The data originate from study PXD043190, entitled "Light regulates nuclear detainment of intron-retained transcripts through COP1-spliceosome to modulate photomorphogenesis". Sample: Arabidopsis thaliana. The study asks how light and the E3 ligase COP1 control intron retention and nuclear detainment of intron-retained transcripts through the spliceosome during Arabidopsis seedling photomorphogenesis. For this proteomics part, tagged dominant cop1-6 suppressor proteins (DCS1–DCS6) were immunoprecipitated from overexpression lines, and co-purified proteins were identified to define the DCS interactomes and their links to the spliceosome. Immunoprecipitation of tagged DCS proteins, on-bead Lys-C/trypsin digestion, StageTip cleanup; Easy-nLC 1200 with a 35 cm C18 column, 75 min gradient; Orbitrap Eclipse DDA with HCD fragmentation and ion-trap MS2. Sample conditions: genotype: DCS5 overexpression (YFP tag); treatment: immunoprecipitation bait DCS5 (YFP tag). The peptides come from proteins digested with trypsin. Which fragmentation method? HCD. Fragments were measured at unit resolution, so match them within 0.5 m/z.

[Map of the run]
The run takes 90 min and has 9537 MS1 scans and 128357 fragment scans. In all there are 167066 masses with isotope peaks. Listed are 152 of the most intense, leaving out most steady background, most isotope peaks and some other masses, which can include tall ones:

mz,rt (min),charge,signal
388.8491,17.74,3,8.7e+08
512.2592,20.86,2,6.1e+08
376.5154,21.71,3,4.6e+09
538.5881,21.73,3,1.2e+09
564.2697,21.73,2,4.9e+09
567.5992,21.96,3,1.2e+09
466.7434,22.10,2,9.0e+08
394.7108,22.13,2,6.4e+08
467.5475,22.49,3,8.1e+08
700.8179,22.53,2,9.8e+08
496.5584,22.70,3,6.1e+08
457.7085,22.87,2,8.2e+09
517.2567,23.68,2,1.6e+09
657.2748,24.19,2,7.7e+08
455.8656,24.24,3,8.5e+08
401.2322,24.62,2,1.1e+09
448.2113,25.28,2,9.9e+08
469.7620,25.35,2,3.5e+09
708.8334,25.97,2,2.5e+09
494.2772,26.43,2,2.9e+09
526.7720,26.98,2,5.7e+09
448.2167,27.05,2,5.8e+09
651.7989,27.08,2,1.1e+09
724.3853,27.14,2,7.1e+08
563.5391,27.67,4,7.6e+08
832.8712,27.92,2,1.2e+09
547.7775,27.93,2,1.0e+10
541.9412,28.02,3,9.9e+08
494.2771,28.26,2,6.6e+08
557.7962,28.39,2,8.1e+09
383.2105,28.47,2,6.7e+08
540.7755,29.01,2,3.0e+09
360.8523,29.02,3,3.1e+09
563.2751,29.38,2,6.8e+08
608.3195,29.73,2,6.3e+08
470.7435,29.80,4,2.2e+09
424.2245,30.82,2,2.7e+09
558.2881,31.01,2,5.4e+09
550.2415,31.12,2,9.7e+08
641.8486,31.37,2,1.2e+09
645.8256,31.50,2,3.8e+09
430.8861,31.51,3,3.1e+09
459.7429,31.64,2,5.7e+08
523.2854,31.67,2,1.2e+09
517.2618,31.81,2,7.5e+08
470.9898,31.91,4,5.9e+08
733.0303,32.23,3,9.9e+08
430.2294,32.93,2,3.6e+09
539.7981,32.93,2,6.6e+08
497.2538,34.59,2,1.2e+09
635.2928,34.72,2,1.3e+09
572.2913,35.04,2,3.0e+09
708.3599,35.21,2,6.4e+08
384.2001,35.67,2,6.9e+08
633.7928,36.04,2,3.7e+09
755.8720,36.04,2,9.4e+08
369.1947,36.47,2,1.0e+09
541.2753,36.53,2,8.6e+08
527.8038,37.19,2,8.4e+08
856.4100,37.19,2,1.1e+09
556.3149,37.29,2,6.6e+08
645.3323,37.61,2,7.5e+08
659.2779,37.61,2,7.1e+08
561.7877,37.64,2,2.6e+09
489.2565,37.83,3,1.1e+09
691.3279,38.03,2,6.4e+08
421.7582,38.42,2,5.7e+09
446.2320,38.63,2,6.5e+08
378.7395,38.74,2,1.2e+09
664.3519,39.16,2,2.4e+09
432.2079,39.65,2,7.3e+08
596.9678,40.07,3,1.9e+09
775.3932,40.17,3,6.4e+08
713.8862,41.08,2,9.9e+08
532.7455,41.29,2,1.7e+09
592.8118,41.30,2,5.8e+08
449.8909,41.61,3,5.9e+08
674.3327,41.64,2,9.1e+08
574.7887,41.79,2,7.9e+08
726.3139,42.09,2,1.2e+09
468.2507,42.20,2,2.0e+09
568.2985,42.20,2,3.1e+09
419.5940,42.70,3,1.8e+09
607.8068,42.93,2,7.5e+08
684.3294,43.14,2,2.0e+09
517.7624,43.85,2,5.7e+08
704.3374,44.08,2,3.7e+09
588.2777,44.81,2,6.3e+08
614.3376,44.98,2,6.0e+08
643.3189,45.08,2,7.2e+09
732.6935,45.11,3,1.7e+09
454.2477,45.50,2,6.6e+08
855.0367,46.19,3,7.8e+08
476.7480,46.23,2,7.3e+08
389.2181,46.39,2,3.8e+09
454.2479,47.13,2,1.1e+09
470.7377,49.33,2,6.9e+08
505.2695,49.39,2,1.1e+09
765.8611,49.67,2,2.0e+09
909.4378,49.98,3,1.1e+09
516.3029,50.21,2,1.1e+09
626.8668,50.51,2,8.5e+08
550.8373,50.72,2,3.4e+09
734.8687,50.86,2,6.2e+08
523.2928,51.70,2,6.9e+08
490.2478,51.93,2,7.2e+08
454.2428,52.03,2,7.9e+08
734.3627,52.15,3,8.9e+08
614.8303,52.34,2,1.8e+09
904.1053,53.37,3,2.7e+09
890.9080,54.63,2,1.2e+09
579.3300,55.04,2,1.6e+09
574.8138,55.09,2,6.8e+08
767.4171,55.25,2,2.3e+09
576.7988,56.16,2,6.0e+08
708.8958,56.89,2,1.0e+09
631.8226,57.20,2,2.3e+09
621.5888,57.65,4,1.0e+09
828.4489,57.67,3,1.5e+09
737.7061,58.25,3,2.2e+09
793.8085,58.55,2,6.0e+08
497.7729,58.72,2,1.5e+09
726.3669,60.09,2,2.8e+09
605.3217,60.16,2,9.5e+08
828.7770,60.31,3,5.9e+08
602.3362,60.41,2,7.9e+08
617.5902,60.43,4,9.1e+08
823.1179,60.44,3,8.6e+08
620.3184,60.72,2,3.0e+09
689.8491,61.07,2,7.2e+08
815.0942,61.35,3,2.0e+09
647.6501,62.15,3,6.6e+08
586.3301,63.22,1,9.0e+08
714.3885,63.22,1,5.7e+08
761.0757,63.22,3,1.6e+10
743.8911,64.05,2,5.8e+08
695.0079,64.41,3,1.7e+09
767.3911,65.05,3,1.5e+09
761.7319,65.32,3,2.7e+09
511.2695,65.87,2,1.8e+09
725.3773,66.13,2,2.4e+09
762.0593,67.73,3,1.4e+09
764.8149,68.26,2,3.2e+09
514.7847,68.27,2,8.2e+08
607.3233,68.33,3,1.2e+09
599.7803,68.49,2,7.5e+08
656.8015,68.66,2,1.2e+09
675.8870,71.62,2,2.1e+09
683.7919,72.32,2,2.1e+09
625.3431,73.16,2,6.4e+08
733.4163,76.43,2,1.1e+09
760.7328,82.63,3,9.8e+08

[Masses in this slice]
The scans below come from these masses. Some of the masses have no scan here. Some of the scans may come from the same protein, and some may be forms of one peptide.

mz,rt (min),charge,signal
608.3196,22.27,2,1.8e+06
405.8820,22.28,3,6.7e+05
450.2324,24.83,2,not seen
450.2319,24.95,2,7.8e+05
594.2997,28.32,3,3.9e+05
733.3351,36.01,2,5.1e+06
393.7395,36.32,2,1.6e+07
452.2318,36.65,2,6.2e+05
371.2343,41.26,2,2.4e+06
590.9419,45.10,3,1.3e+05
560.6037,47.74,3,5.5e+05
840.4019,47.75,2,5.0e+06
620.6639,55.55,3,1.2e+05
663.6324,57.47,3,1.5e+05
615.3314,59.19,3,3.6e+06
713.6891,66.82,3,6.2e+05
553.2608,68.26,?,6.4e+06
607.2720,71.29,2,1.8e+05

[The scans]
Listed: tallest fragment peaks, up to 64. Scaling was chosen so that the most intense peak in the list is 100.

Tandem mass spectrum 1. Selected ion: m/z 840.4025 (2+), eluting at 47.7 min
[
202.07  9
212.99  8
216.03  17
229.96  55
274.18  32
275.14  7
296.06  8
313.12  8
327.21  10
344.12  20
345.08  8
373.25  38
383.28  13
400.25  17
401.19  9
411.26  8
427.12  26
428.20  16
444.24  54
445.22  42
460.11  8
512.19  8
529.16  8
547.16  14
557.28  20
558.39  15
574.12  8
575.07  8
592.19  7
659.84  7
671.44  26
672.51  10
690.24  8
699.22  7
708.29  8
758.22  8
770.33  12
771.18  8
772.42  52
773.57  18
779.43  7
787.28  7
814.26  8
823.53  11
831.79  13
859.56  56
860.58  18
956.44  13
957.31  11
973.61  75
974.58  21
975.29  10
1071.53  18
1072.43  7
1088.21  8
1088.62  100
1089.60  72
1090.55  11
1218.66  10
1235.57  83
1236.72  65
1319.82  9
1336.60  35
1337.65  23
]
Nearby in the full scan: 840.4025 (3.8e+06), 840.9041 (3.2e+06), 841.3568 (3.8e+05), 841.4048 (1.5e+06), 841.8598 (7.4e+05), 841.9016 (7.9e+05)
Assigned peaks: 202.07 = a2, 212.99 = b2-17, 229.96 = b2, 274.18 = y2, 327.21 = b3-17, 344.12 = b3, 373.25 = y3, 427.12 = b4-18, 444.24 = y4, 557.28 = y5, 574.12 = b5-18, 575.07 = b5-17, 592.19 = b5, 659.84 = y12-18^2, 671.44 = y6, 672.51 = y6 M+1, 690.24 = b6-17, 772.42 = y7, 773.57 = y7 M+1, 859.56 = y8, 860.58 = y8 M+1, 956.44 = y9-17, 973.61 = y9, 974.58 = y9 M+1, 1071.53 = y10-17, 1072.43 = y10-17 M+1, 1088.62 = y10, 1089.60 = y10 M+1, 1218.66 = y11-17 or b11-18, 1235.57 = y11, 1236.72 = y11 M+1, 1336.60 = y12, 1337.65 = y12 M+1
Proposed sequence: NDNTFDNSTNIAVVR
Confidence: confident, 99%
Source protein: Uncharacterized methyltransferase At2g41040, chloroplastic (At2g41040, Q0WPT7)

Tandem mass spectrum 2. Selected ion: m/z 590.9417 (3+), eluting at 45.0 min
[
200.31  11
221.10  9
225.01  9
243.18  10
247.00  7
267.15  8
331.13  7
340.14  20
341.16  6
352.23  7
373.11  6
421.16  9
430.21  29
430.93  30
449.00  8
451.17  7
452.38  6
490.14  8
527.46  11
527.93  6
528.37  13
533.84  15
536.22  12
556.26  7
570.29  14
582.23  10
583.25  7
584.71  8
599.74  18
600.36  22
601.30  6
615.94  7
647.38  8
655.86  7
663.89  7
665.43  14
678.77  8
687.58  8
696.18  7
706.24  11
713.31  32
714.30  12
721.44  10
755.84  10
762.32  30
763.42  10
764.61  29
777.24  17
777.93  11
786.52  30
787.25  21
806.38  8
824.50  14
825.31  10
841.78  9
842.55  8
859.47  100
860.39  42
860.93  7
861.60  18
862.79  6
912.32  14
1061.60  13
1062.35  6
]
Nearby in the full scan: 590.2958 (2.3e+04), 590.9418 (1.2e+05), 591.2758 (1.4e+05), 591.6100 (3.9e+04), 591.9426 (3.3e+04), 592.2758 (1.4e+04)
Assigned peaks: 200.31 = b2, 331.13 = b3, 421.16 = y3, 430.21 = y7^2, 536.22 = y4, 556.26 = b5-17, 599.74 = y10^2, 647.38 = y5-18, 665.43 = y5, 762.32 = y6, 763.42 = y6 M+1, 786.52 = y13^2, 859.47 = y7, 860.39 = y7 M+1, 912.32 = b8, 1061.60 = y9
Proposed sequence: AQMIEHSDPPEDVFR
Confidence: confident, 99%
Source protein: Ubiquitin-like domain-containing protein (Q9FH07)

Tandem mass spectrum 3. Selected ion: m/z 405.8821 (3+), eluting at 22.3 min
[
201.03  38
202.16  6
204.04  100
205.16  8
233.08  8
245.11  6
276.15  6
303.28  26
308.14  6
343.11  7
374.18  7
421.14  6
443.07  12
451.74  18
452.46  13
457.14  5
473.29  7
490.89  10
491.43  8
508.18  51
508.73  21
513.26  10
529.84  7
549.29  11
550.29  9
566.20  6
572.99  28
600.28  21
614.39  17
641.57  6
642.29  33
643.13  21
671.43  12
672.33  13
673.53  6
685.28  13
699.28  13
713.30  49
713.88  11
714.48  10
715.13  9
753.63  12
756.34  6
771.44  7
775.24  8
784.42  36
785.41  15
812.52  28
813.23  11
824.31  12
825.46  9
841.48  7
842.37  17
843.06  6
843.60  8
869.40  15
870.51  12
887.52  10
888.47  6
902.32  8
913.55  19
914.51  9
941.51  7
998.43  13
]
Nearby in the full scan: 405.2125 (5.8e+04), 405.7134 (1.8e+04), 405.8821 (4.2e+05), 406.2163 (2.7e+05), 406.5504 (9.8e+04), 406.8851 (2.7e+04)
Assigned peaks: 201.03 = b2, 204.04 = y2, 303.28 = y3, 374.18 = y4, 451.74 = y8^2, 457.14 = b8^2, 508.18 = y9^2, 572.99 = y10^2, 600.28 = y6-18, 713.30 = b6, 756.34 = y7-18, 824.31 = b7-18, 842.37 = b7, 902.32 = y8
Proposed sequence: AELQRDEAVGK
Confidence: confident, 99%
Source protein: Rubredoxin-like domain-containing protein (At5g51010, A0A178UGM8)

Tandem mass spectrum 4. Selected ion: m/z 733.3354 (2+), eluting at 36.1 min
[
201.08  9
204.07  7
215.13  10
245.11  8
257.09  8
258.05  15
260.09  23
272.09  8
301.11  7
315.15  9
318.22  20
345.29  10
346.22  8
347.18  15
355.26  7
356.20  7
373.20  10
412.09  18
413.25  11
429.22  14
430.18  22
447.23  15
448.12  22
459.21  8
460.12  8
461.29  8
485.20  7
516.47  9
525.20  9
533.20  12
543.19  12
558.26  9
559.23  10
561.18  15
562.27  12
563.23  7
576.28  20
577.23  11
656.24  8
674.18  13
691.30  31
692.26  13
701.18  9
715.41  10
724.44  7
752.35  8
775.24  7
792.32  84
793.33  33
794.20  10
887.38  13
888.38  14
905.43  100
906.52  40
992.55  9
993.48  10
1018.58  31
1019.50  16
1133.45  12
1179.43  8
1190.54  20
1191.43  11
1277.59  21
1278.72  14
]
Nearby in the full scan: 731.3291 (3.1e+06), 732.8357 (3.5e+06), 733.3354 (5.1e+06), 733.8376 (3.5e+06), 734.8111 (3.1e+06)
Assigned peaks: 204.07 = y2, 258.05 = b3-18, 301.11 = y3-17, 315.15 = b4-18, 318.22 = y3, 429.22 = y4-18, 430.18 = b5-18 or y4-17, 447.23 = y4, 448.12 = b5, 533.20 = a6, 543.19 = b6-18, 558.26 = y5-18 or y10-18^2, 559.23 = y5-17, 561.18 = b6, 576.28 = y5, 656.24 = b7-18, 691.30 = y6, 692.26 = y6 M+1, 724.44 = precursor-18^2, 792.32 = y7, 793.33 = y7 M+1, 887.38 = y8-18, 888.38 = y8-17, 905.43 = y8, 906.52 = y8 M+1, 1018.58 = y9, 1133.45 = y10, 1190.54 = y11, 1191.43 = y11 M+1, 1277.59 = y12, 1278.72 = y12 M+1
Proposed sequence: TSSGDILTDEENGK
Confidence: confident, 99%
Source protein: Protease Do-like 5, chloroplastic (DEGP5, Q9SEL7)

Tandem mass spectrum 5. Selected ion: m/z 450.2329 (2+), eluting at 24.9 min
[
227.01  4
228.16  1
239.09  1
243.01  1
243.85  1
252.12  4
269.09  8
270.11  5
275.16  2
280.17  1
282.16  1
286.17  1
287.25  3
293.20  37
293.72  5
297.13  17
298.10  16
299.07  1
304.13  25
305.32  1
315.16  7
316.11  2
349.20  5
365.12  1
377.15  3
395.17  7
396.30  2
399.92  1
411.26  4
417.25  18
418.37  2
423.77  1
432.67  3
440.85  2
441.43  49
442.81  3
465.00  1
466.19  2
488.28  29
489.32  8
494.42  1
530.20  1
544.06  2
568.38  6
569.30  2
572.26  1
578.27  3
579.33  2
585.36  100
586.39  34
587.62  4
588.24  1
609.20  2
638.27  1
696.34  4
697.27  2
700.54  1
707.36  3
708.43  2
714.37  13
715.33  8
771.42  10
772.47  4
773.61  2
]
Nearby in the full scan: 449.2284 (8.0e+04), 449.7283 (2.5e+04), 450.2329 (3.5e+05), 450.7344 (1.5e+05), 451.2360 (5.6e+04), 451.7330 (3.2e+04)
Assigned peaks: 293.20 = y5^2, 297.13 = b3-18, 304.13 = y2, 315.16 = b3, 395.17 = b4-17, 396.30 = b4-17 M+1, 417.25 = y3, 418.37 = y3 M+1, 441.43 = precursor-18^2, 466.19 = b5-17, 488.28 = y4, 489.32 = y4 M+1, 578.27 = b6-18, 585.36 = y5, 586.39 = y5 M+1, 696.34 = y6-18, 707.36 = b7-18, 708.43 = b7-18 M+1, 714.37 = y6, 715.33 = y6 M+1, 771.42 = y7, 772.47 = y7 M+1
Proposed sequence: QGEPAIER
Confidence: confident, 99%
Source protein: ABC transporter B family member 29, chloroplastic (ABCB29, Q9LZB8)

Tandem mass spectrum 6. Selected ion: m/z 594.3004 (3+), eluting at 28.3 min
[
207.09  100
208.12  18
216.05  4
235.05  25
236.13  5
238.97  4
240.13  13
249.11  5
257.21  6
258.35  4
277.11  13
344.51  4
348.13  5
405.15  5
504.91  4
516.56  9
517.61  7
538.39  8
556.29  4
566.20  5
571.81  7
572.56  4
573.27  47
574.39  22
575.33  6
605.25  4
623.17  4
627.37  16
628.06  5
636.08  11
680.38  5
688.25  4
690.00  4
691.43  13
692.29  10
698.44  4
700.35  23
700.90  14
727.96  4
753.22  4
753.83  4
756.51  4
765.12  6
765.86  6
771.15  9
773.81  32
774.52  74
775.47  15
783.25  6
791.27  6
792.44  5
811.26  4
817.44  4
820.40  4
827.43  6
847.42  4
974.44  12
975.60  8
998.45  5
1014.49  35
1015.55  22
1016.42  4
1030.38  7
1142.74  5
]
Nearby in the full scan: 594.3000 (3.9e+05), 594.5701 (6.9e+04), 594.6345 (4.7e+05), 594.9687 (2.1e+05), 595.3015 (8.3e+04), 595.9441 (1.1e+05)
Assigned peaks: 207.09 = a2, 216.05 = y2-18, 235.05 = b2, 348.13 = y3, 516.56 = y13^3 or b13^3, 556.29 = y5-17, 571.81 = y10^2, 573.27 = y5, 574.39 = y5 M+1, 636.08 = y11^2, 688.25 = y6, 691.43 = y12-18^2, 700.35 = y12^2, 773.81 = y13^2, 774.52 = b13^2, 1014.49 = y9, 1015.55 = y9 M+1, 1142.74 = y10
Proposed sequence: SFFEQKPTKDPQNSK
Confidence: confident, 99%
Source protein: Ubiquitin carboxyl-terminal hydrolase 24 (UBP24, Q9FPS3)

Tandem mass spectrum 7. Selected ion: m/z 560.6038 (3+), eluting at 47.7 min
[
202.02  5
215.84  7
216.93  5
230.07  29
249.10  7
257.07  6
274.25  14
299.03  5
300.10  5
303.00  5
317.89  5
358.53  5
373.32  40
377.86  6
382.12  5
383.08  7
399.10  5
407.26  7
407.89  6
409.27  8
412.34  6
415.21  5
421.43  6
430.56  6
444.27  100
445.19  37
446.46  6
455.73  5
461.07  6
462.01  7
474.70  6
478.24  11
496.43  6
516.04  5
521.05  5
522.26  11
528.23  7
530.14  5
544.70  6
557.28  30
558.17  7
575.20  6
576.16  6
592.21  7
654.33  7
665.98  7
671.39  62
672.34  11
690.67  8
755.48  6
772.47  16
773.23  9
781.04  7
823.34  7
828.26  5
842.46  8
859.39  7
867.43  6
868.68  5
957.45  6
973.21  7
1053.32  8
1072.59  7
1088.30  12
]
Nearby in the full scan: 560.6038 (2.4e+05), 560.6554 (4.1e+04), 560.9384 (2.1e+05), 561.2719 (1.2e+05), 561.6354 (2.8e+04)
The same neutral mass as scan 1, at another charge and at about the same time. The peaks in common include scan 1's b5, y2, y3, y4, y5, y6, y7 and y8.
Assigned peaks: 202.02 = a2, 230.07 = b2, 274.25 = y2, 373.32 = y3, 444.27 = y4, 478.24 = y9-18^2, 557.28 = y5, 558.17 = y5 M+1, 575.20 = b5-17, 592.21 = b5, 671.39 = y6, 672.34 = y6 M+1, 772.47 = y7, 842.46 = y8-17, 859.39 = y8
Proposed sequence: NDNTFDNSTNIAVVR
Confidence: confident, 99%
Source protein: Uncharacterized methyltransferase At2g41040, chloroplastic (At2g41040, Q0WPT7)

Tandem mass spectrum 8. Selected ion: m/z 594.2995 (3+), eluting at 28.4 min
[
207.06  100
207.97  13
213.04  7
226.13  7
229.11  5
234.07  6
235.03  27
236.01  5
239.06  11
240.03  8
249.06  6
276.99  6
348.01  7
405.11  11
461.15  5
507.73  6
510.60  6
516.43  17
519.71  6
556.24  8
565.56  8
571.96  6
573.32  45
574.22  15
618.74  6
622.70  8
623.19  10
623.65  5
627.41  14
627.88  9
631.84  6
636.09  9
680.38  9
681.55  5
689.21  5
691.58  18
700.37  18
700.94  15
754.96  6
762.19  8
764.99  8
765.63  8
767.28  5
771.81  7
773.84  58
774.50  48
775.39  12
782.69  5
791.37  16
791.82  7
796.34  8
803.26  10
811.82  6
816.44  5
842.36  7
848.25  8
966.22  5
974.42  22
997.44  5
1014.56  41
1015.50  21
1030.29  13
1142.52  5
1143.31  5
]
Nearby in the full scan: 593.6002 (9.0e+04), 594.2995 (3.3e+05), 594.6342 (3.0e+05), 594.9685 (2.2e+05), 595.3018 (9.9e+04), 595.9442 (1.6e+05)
Same precursor as scan 6 and at about the same time. The peaks in common include that scan's b2, y5, y9, y10, y10^2, y11^2, y12^2 and y13^2.
Assigned peaks: 207.06 = a2, 234.07 = y2, 235.03 = b2, 507.73 = y9^2, 516.43 = y13^3, 556.24 = y5-17, 565.56 = y14^3, 571.96 = y10^2, 573.32 = y5, 574.22 = y5 M+1, 636.09 = y11^2, 691.58 = y12-18^2, 700.37 = y12^2, 767.28 = b6, 773.84 = y13^2, 816.44 = y7, 1014.56 = y9, 1015.50 = y9 M+1, 1142.52 = y10
Proposed sequence: SFFEQKPTKDPQNSK
Confidence: confident, 99%
Source protein: Ubiquitin carboxyl-terminal hydrolase 24 (UBP24, Q9FPS3)

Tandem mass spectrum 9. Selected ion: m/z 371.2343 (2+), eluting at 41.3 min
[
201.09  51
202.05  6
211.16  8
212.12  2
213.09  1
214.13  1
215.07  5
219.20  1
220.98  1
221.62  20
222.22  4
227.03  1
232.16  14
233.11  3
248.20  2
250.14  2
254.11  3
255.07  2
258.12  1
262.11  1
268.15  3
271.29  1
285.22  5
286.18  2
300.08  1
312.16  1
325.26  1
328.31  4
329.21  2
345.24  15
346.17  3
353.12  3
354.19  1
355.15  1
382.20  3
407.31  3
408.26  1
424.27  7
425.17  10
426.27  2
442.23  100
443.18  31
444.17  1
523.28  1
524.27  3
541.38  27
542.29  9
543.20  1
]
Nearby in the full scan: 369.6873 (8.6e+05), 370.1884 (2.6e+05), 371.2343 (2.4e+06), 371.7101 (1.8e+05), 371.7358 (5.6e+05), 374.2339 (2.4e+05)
Assigned peaks: 201.09 = b2, 215.07 = y2-17, 221.62 = y4^2, 232.16 = y2, 425.17 = y4-17, 426.27 = y4-17 M+1, 442.23 = y4, 443.18 = y4 M+1, 524.27 = y5-17, 541.38 = y5, 542.29 = y5 M+1
Proposed sequence: ISVLPGR
Confidence: possible, 45%
Close rivals: SIVPVAR (unlikely, 5%)
Source protein: Protein DUF642 L-GALACTONO-1,4-LACTONE-RESPONSIVE GENE 1 (DGR1, Q9SSB7), if the peptide is right

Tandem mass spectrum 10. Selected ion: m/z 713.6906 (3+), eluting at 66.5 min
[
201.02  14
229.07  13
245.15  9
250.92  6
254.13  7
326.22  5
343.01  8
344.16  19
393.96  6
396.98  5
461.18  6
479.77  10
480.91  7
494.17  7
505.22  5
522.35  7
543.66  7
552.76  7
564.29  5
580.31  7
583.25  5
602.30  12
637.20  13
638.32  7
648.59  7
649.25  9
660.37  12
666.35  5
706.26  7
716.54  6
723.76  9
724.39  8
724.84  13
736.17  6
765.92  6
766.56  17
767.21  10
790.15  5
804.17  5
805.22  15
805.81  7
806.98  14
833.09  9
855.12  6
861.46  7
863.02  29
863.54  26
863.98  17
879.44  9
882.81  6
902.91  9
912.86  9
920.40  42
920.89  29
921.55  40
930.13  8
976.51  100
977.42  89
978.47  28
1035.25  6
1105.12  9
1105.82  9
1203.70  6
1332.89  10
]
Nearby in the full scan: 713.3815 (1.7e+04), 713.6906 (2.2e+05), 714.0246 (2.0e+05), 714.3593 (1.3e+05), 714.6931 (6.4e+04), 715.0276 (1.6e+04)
Assigned peaks: 552.76 = y9^2, 564.29 = y4, 602.30 = y10^2, 723.76 = y12^2, 766.56 = y6, 805.22 = y13^2, 861.46 = y7-18, 863.02 = y14^2, 879.44 = y7, 920.40 = y15^2, 976.51 = y8, 1035.25 = b9, 1203.70 = y10, 1332.89 = y11
Proposed sequence: ADLDDYNEVKPITTELFR
Confidence: confident, 99%
Source protein: Uncharacterized methyltransferase At2g41040, chloroplastic (At2g41040, Q0WPT7)

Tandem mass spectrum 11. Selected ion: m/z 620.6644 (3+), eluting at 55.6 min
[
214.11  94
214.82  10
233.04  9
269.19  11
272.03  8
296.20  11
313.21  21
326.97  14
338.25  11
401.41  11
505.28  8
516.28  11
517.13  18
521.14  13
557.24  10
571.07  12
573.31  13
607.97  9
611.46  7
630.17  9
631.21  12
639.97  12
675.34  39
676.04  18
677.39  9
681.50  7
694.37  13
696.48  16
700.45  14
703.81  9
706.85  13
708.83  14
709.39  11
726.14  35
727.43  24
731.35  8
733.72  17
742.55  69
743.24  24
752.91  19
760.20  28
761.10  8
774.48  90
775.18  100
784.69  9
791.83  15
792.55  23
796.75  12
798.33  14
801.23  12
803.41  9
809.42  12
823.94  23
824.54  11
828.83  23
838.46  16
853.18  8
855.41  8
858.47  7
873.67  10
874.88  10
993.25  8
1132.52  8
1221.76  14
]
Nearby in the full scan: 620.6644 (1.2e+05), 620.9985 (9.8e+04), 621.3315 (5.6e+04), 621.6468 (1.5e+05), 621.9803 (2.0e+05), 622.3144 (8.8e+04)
Assigned peaks: 214.11 = b2, 272.03 = y2-18, 296.20 = b3-17, 313.21 = b3, 516.28 = y4, 639.97 = y11^2, 675.34 = y12^2, 726.14 = y13^2, 774.48 = y14^2, 823.94 = y15^2, 855.41 = y7-18, 873.67 = y16^2 or y7, 1221.76 = y10
Proposed sequence: NVVPTAGPNHLPM[Oxidation]ILDR
Confidence: confident, 99%
Source protein: Probable pectin methyltransferase QUA2 (QUA2, Q9C9Q8)

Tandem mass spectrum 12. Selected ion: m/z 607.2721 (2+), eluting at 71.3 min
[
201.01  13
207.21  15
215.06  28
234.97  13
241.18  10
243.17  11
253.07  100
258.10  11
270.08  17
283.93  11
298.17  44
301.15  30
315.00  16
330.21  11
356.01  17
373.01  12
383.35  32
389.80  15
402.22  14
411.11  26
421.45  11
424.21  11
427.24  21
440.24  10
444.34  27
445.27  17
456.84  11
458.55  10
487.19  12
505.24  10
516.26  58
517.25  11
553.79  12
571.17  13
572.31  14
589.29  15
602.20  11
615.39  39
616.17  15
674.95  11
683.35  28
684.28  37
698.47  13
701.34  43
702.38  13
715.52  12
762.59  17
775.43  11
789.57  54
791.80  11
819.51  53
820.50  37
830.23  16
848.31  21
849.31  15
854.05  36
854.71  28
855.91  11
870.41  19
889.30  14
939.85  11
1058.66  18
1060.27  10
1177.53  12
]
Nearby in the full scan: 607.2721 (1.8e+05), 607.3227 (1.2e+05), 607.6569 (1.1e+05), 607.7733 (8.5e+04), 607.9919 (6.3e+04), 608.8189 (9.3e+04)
Assigned peaks: 241.18 = b2-17, 253.07 = y2, 258.10 = b2, 356.01 = b3-17, 373.01 = b3, 427.24 = b4-17, 444.34 = b4, 572.31 = b5, 683.35 = b6-18, 684.28 = b6-17, 701.34 = b6, 702.38 = b6 M+1, 848.31 = b7
Proposed sequence: QEDAQEFLSF
Confidence: confident, 99%
Source protein: Ubiquitin carboxyl-terminal hydrolase 24 (UBP24, Q9FPS3)

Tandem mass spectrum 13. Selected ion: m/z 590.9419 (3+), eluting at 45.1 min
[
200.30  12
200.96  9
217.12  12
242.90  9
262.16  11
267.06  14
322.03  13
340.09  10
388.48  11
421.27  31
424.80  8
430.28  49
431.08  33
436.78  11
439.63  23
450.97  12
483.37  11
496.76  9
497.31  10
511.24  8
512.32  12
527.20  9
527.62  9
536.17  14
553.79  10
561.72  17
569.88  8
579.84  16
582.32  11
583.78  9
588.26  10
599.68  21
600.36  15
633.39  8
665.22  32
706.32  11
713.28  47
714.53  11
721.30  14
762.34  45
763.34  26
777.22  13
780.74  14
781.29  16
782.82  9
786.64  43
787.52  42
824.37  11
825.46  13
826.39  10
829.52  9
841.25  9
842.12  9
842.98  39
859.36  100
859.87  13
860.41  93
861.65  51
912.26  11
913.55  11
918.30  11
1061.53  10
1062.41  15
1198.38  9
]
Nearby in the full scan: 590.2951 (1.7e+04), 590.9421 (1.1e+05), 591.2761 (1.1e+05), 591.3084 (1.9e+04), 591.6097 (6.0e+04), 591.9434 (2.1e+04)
The same precursor as scan 2 and at about the same time. Recurring here: scan 2's y4, y5, y6, y7, y7^2, y9, y10^2 and y13^2.
Assigned peaks: 322.03 = y2, 421.27 = y3, 430.28 = y7^2, 536.17 = y4, 553.79 = b10^2, 599.68 = y10^2, 665.22 = y5, 721.30 = y12^2, 762.34 = y6, 763.34 = y6 M+1, 786.64 = y13^2, 859.36 = y7, 912.26 = b8, 1061.53 = y9, 1198.38 = y10
Proposed sequence: AQMIEHSDPPEDVFR
Confidence: confident, 99%
Source protein: Ubiquitin-like domain-containing protein (Q9FH07)

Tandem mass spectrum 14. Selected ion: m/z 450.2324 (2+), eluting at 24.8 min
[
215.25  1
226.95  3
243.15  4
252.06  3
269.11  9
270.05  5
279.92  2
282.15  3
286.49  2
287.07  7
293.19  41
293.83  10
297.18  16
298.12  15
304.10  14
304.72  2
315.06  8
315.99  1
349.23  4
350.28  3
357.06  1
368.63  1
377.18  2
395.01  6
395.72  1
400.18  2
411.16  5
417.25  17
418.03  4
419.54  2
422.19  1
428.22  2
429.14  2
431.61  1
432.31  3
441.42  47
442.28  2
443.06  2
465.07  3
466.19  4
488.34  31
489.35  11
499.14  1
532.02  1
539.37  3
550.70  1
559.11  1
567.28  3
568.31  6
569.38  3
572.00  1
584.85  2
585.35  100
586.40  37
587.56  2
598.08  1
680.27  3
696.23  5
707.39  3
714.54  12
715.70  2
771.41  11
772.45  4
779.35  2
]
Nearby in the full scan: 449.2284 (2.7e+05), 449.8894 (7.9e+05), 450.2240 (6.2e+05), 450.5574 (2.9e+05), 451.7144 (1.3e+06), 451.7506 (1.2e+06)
Same precursor as scan 5 and at about the same time. Recurring here: that scan's b3, y2, y3, y4, y5, y5^2, y6 and y7.
Assigned peaks: 293.19 = y5^2, 297.18 = b3-18, 304.10 = y2, 315.06 = b3, 400.18 = y3-17, 417.25 = y3, 441.42 = precursor-18^2, 466.19 = b5-17, 488.34 = y4, 489.35 = y4 M+1, 567.28 = y5-18, 585.35 = y5, 586.40 = y5 M+1, 707.39 = b7-18, 714.54 = y6, 715.70 = y6 M+1, 771.41 = y7, 772.45 = y7 M+1
Proposed sequence: QGEPAIER
Confidence: confident, 99%
Source protein: ABC transporter B family member 29, chloroplastic (ABCB29, Q9LZB8)

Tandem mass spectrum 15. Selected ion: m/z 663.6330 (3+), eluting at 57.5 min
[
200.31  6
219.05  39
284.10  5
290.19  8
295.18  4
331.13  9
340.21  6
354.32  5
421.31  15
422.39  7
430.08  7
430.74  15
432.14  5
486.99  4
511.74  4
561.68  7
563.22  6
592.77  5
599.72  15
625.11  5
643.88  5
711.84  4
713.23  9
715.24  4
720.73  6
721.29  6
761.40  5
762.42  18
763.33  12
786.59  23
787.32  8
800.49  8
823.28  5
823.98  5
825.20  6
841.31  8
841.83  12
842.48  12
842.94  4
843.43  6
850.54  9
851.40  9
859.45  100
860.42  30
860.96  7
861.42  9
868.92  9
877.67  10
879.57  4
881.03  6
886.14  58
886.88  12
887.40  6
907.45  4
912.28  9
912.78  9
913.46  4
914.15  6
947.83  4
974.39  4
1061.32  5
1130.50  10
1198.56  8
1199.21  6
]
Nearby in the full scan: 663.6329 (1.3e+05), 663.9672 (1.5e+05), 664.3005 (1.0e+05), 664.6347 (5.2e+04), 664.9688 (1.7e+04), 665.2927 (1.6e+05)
Compared with scan 13, the neutral mass is about 218.07 Da heavier. Recurring here: scan 13's y3, y6, y7, y10, y10^2 and y13^2. Moved by the same mass: that scan's b8 to 1130.50 (b10 here).
Assigned peaks: 219.05 = b2, 290.19 = b3, 421.31 = y3, 599.72 = y10^2, 762.42 = y6, 786.59 = y13^2, 842.48 = y7-17, 850.54 = y14^2, 859.45 = y7, 860.42 = y7 M+1, 886.14 = y15^2, 1130.50 = b10, 1198.56 = y10
Proposed sequence: SMAQMIEHSDPPEDVFR
Confidence: confident, 99%
Source protein: Ubiquitin-like domain-containing protein (Q9FH07)

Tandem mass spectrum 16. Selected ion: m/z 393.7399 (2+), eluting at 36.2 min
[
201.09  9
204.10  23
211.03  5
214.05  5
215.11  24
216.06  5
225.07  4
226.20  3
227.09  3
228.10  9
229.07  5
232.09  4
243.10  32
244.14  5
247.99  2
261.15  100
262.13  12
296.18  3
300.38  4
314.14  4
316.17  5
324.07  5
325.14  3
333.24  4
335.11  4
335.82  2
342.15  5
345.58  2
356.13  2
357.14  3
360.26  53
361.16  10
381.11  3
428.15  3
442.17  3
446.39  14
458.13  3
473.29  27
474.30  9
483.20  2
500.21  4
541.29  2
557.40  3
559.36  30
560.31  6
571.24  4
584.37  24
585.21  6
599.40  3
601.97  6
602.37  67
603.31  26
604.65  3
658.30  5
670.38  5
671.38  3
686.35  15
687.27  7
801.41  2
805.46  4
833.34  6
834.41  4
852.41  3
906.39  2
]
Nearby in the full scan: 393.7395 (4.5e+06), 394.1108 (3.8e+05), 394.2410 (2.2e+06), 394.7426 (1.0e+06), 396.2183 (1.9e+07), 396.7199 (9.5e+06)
Assigned peaks: 204.10 = y2, 243.10 = y3-18, 261.15 = y3, 296.18 = b3-18, 314.14 = b3, 342.15 = y4-18, 360.26 = y4, 361.16 = y4 M+1, 473.29 = y5, 474.30 = y5 M+1, 584.37 = y6-18, 585.21 = y6-18 M+1, 602.37 = y6, 603.31 = y6 M+1
Proposed sequence: AIELVGGK
Confidence: confident, 99%
Source protein: Protein DUF642 L-GALACTONO-1,4-LACTONE-RESPONSIVE GENE 1 (DGR1, Q9SSB7)

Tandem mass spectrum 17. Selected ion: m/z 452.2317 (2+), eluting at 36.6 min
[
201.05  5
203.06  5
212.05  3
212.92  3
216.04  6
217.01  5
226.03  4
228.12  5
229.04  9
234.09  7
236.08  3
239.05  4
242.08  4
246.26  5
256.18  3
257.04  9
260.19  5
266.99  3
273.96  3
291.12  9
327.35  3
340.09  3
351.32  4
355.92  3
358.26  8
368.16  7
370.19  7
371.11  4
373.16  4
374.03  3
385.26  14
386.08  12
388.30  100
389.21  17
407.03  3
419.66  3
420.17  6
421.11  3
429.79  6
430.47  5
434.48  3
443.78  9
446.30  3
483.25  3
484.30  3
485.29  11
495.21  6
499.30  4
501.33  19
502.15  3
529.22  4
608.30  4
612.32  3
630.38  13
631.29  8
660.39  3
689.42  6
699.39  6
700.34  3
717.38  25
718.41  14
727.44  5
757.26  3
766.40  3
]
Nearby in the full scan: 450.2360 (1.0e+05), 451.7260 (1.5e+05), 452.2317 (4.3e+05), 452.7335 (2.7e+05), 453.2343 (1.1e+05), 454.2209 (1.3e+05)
Assigned peaks: 234.09 = y2, 256.18 = b2-18, 291.12 = y3, 370.19 = y4-18, 385.26 = b3-18, 388.30 = y4, 389.21 = y4 M+1, 484.30 = y5-17, 501.33 = y5, 502.15 = y5 M+1, 612.32 = y6-18, 630.38 = y6, 699.39 = y7-18, 717.38 = y7, 718.41 = y7 M+1
Proposed sequence: WSEIPGSK
Confidence: confident, 99%
Source protein: hypothetical protein (AT9943_LOCUS8960, A0A7G2EF38)

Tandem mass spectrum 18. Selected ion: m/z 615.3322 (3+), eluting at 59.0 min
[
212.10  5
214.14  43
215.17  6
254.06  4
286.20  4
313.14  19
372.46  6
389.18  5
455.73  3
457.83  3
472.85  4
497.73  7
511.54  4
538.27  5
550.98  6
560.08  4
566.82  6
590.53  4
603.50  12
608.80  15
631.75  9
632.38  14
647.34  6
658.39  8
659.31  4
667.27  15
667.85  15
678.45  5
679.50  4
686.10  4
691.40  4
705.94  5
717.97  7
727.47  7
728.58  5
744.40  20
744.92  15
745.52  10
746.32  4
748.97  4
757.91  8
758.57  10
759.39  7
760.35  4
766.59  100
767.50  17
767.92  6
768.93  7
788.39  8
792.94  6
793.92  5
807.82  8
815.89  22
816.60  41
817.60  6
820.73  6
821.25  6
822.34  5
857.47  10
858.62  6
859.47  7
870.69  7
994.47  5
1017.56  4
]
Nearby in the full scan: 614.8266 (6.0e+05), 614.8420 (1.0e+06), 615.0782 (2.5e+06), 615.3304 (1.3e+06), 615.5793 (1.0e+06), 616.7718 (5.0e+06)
Relative to scan 11, this peptide measures about 16.00 Da lighter. Recurring here: that scan's b2 and b3. Shifted by that mass, divided by the ion's charge: that scan's y11^2 to 631.75, y12^2 to 667.27, y13^2 to 717.97, y14^2 to 766.59, y15^2 to 815.89.
Assigned peaks: 214.14 = b2, 313.14 = b3, 497.73 = y8^2, 550.98 = b11^2, 603.50 = y10^2, 631.75 = y11^2, 647.34 = y5, 658.39 = y12-18^2, 667.27 = y12^2, 717.97 = y13^2, 744.40 = y6, 766.59 = y14^2, 815.89 = y15^2, 857.47 = y7, 858.62 = y7 M+1, 994.47 = y8
Proposed sequence: NVVPTAGPNHLPMILDR
Confidence: confident, 99%
Source protein: Probable pectin methyltransferase QUA2 (QUA2, Q9C9Q8)

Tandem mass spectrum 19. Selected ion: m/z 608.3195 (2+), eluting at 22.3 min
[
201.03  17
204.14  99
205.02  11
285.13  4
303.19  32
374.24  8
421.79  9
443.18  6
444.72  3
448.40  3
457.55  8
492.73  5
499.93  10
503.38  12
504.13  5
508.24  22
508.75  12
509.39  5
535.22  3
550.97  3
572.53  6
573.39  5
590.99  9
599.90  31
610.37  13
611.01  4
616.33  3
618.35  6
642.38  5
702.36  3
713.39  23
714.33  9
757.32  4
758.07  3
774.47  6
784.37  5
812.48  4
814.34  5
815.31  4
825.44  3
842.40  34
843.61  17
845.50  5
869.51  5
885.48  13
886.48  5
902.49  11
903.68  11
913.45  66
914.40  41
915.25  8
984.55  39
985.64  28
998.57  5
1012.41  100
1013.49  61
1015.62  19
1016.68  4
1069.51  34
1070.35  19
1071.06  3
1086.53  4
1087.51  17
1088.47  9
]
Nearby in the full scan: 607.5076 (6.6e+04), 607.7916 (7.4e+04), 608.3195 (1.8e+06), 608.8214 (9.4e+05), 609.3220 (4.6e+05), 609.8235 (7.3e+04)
The same neutral mass as scan 3, in a different charge state and at about the same time. Shared peaks include that scan's b2, b6, b7, y2, y3, y4, y8 and y9^2.
Assigned peaks: 201.03 = b2, 204.14 = y2, 285.13 = y3-18, 303.19 = y3, 374.24 = y4, 421.79 = b7^2, 503.38 = y5, 508.24 = y9^2, 618.35 = y6, 713.39 = b6, 714.33 = b6 M+1, 757.32 = y7-17, 774.47 = y7, 825.44 = b7-17, 842.40 = b7, 885.48 = y8-17 or a8, 902.49 = y8, 913.45 = b8, 914.40 = b8 M+1, 998.57 = y9-17, 1012.41 = b9, 1013.49 = b9 M+1, 1015.62 = y9, 1016.68 = y9 M+1, 1069.51 = b10, 1070.35 = b10 M+1
Proposed sequence: AELQRDEAVGK
Confidence: confident, 99%
Source protein: Rubredoxin-like domain-containing protein (At5g51010, A0A178UGM8)

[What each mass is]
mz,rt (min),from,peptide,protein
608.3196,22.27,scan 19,AELQRDEAVGK,Rubredoxin-like domain-containing protein (A0A178UGM8)
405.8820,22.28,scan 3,AELQRDEAVGK,Rubredoxin-like domain-containing protein (A0A178UGM8)
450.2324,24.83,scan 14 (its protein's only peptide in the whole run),QGEPAIER,ABCB29 (rests on one peptide)
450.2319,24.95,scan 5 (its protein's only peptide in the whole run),QGEPAIER,ABCB29 (rests on one peptide)
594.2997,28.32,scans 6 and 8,SFFEQKPTKDPQNSK,UBP24
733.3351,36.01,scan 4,TSSGDILTDEENGK,DEGP5
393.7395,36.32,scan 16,AIELVGGK,DGR1
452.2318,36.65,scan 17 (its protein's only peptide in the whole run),WSEIPGSK,hypothetical protein (A0A7G2EF38) (rests on one peptide)
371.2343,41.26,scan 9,ISVLPGR (only a guess),"DGR1, if the peptide is right"
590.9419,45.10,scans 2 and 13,AQMIEHSDPPEDVFR,Ubiquitin-like domain-containing protein (Q9FH07)
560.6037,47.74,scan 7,NDNTFDNSTNIAVVR,At2g41040
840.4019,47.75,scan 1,NDNTFDNSTNIAVVR,At2g41040
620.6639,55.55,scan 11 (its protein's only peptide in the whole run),NVVPTAGPNHLPM[Oxidation]ILDR,QUA2 (rests on one peptide)
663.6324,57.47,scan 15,SMAQMIEHSDPPEDVFR,Ubiquitin-like domain-containing protein (Q9FH07)
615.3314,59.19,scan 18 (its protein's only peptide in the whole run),NVVPTAGPNHLPMILDR,QUA2 (rests on one peptide)
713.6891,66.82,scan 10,ADLDDYNEVKPITTELFR,At2g41040
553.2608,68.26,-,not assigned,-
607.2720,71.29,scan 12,QEDAQEFLSF,UBP24

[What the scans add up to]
- Scans 1, 7 and 10: 2 peptides of Uncharacterized methyltransferase At2g41040, chloroplastic (At2g41040, Q0WPT7). These scans cover residues 128-145 and 230-244 of its 352 residues.
- Scans 2, 13 and 15: 2 peptides of Ubiquitin-like domain-containing protein (Q9FH07). These scans cover residues 841-857 of its 902 residues.
- Scans 6, 8 and 12: 2 peptides of Ubiquitin carboxyl-terminal hydrolase 24 (UBP24, Q9FPS3). These scans cover residues 19-33 and 298-307 of its 551 residues.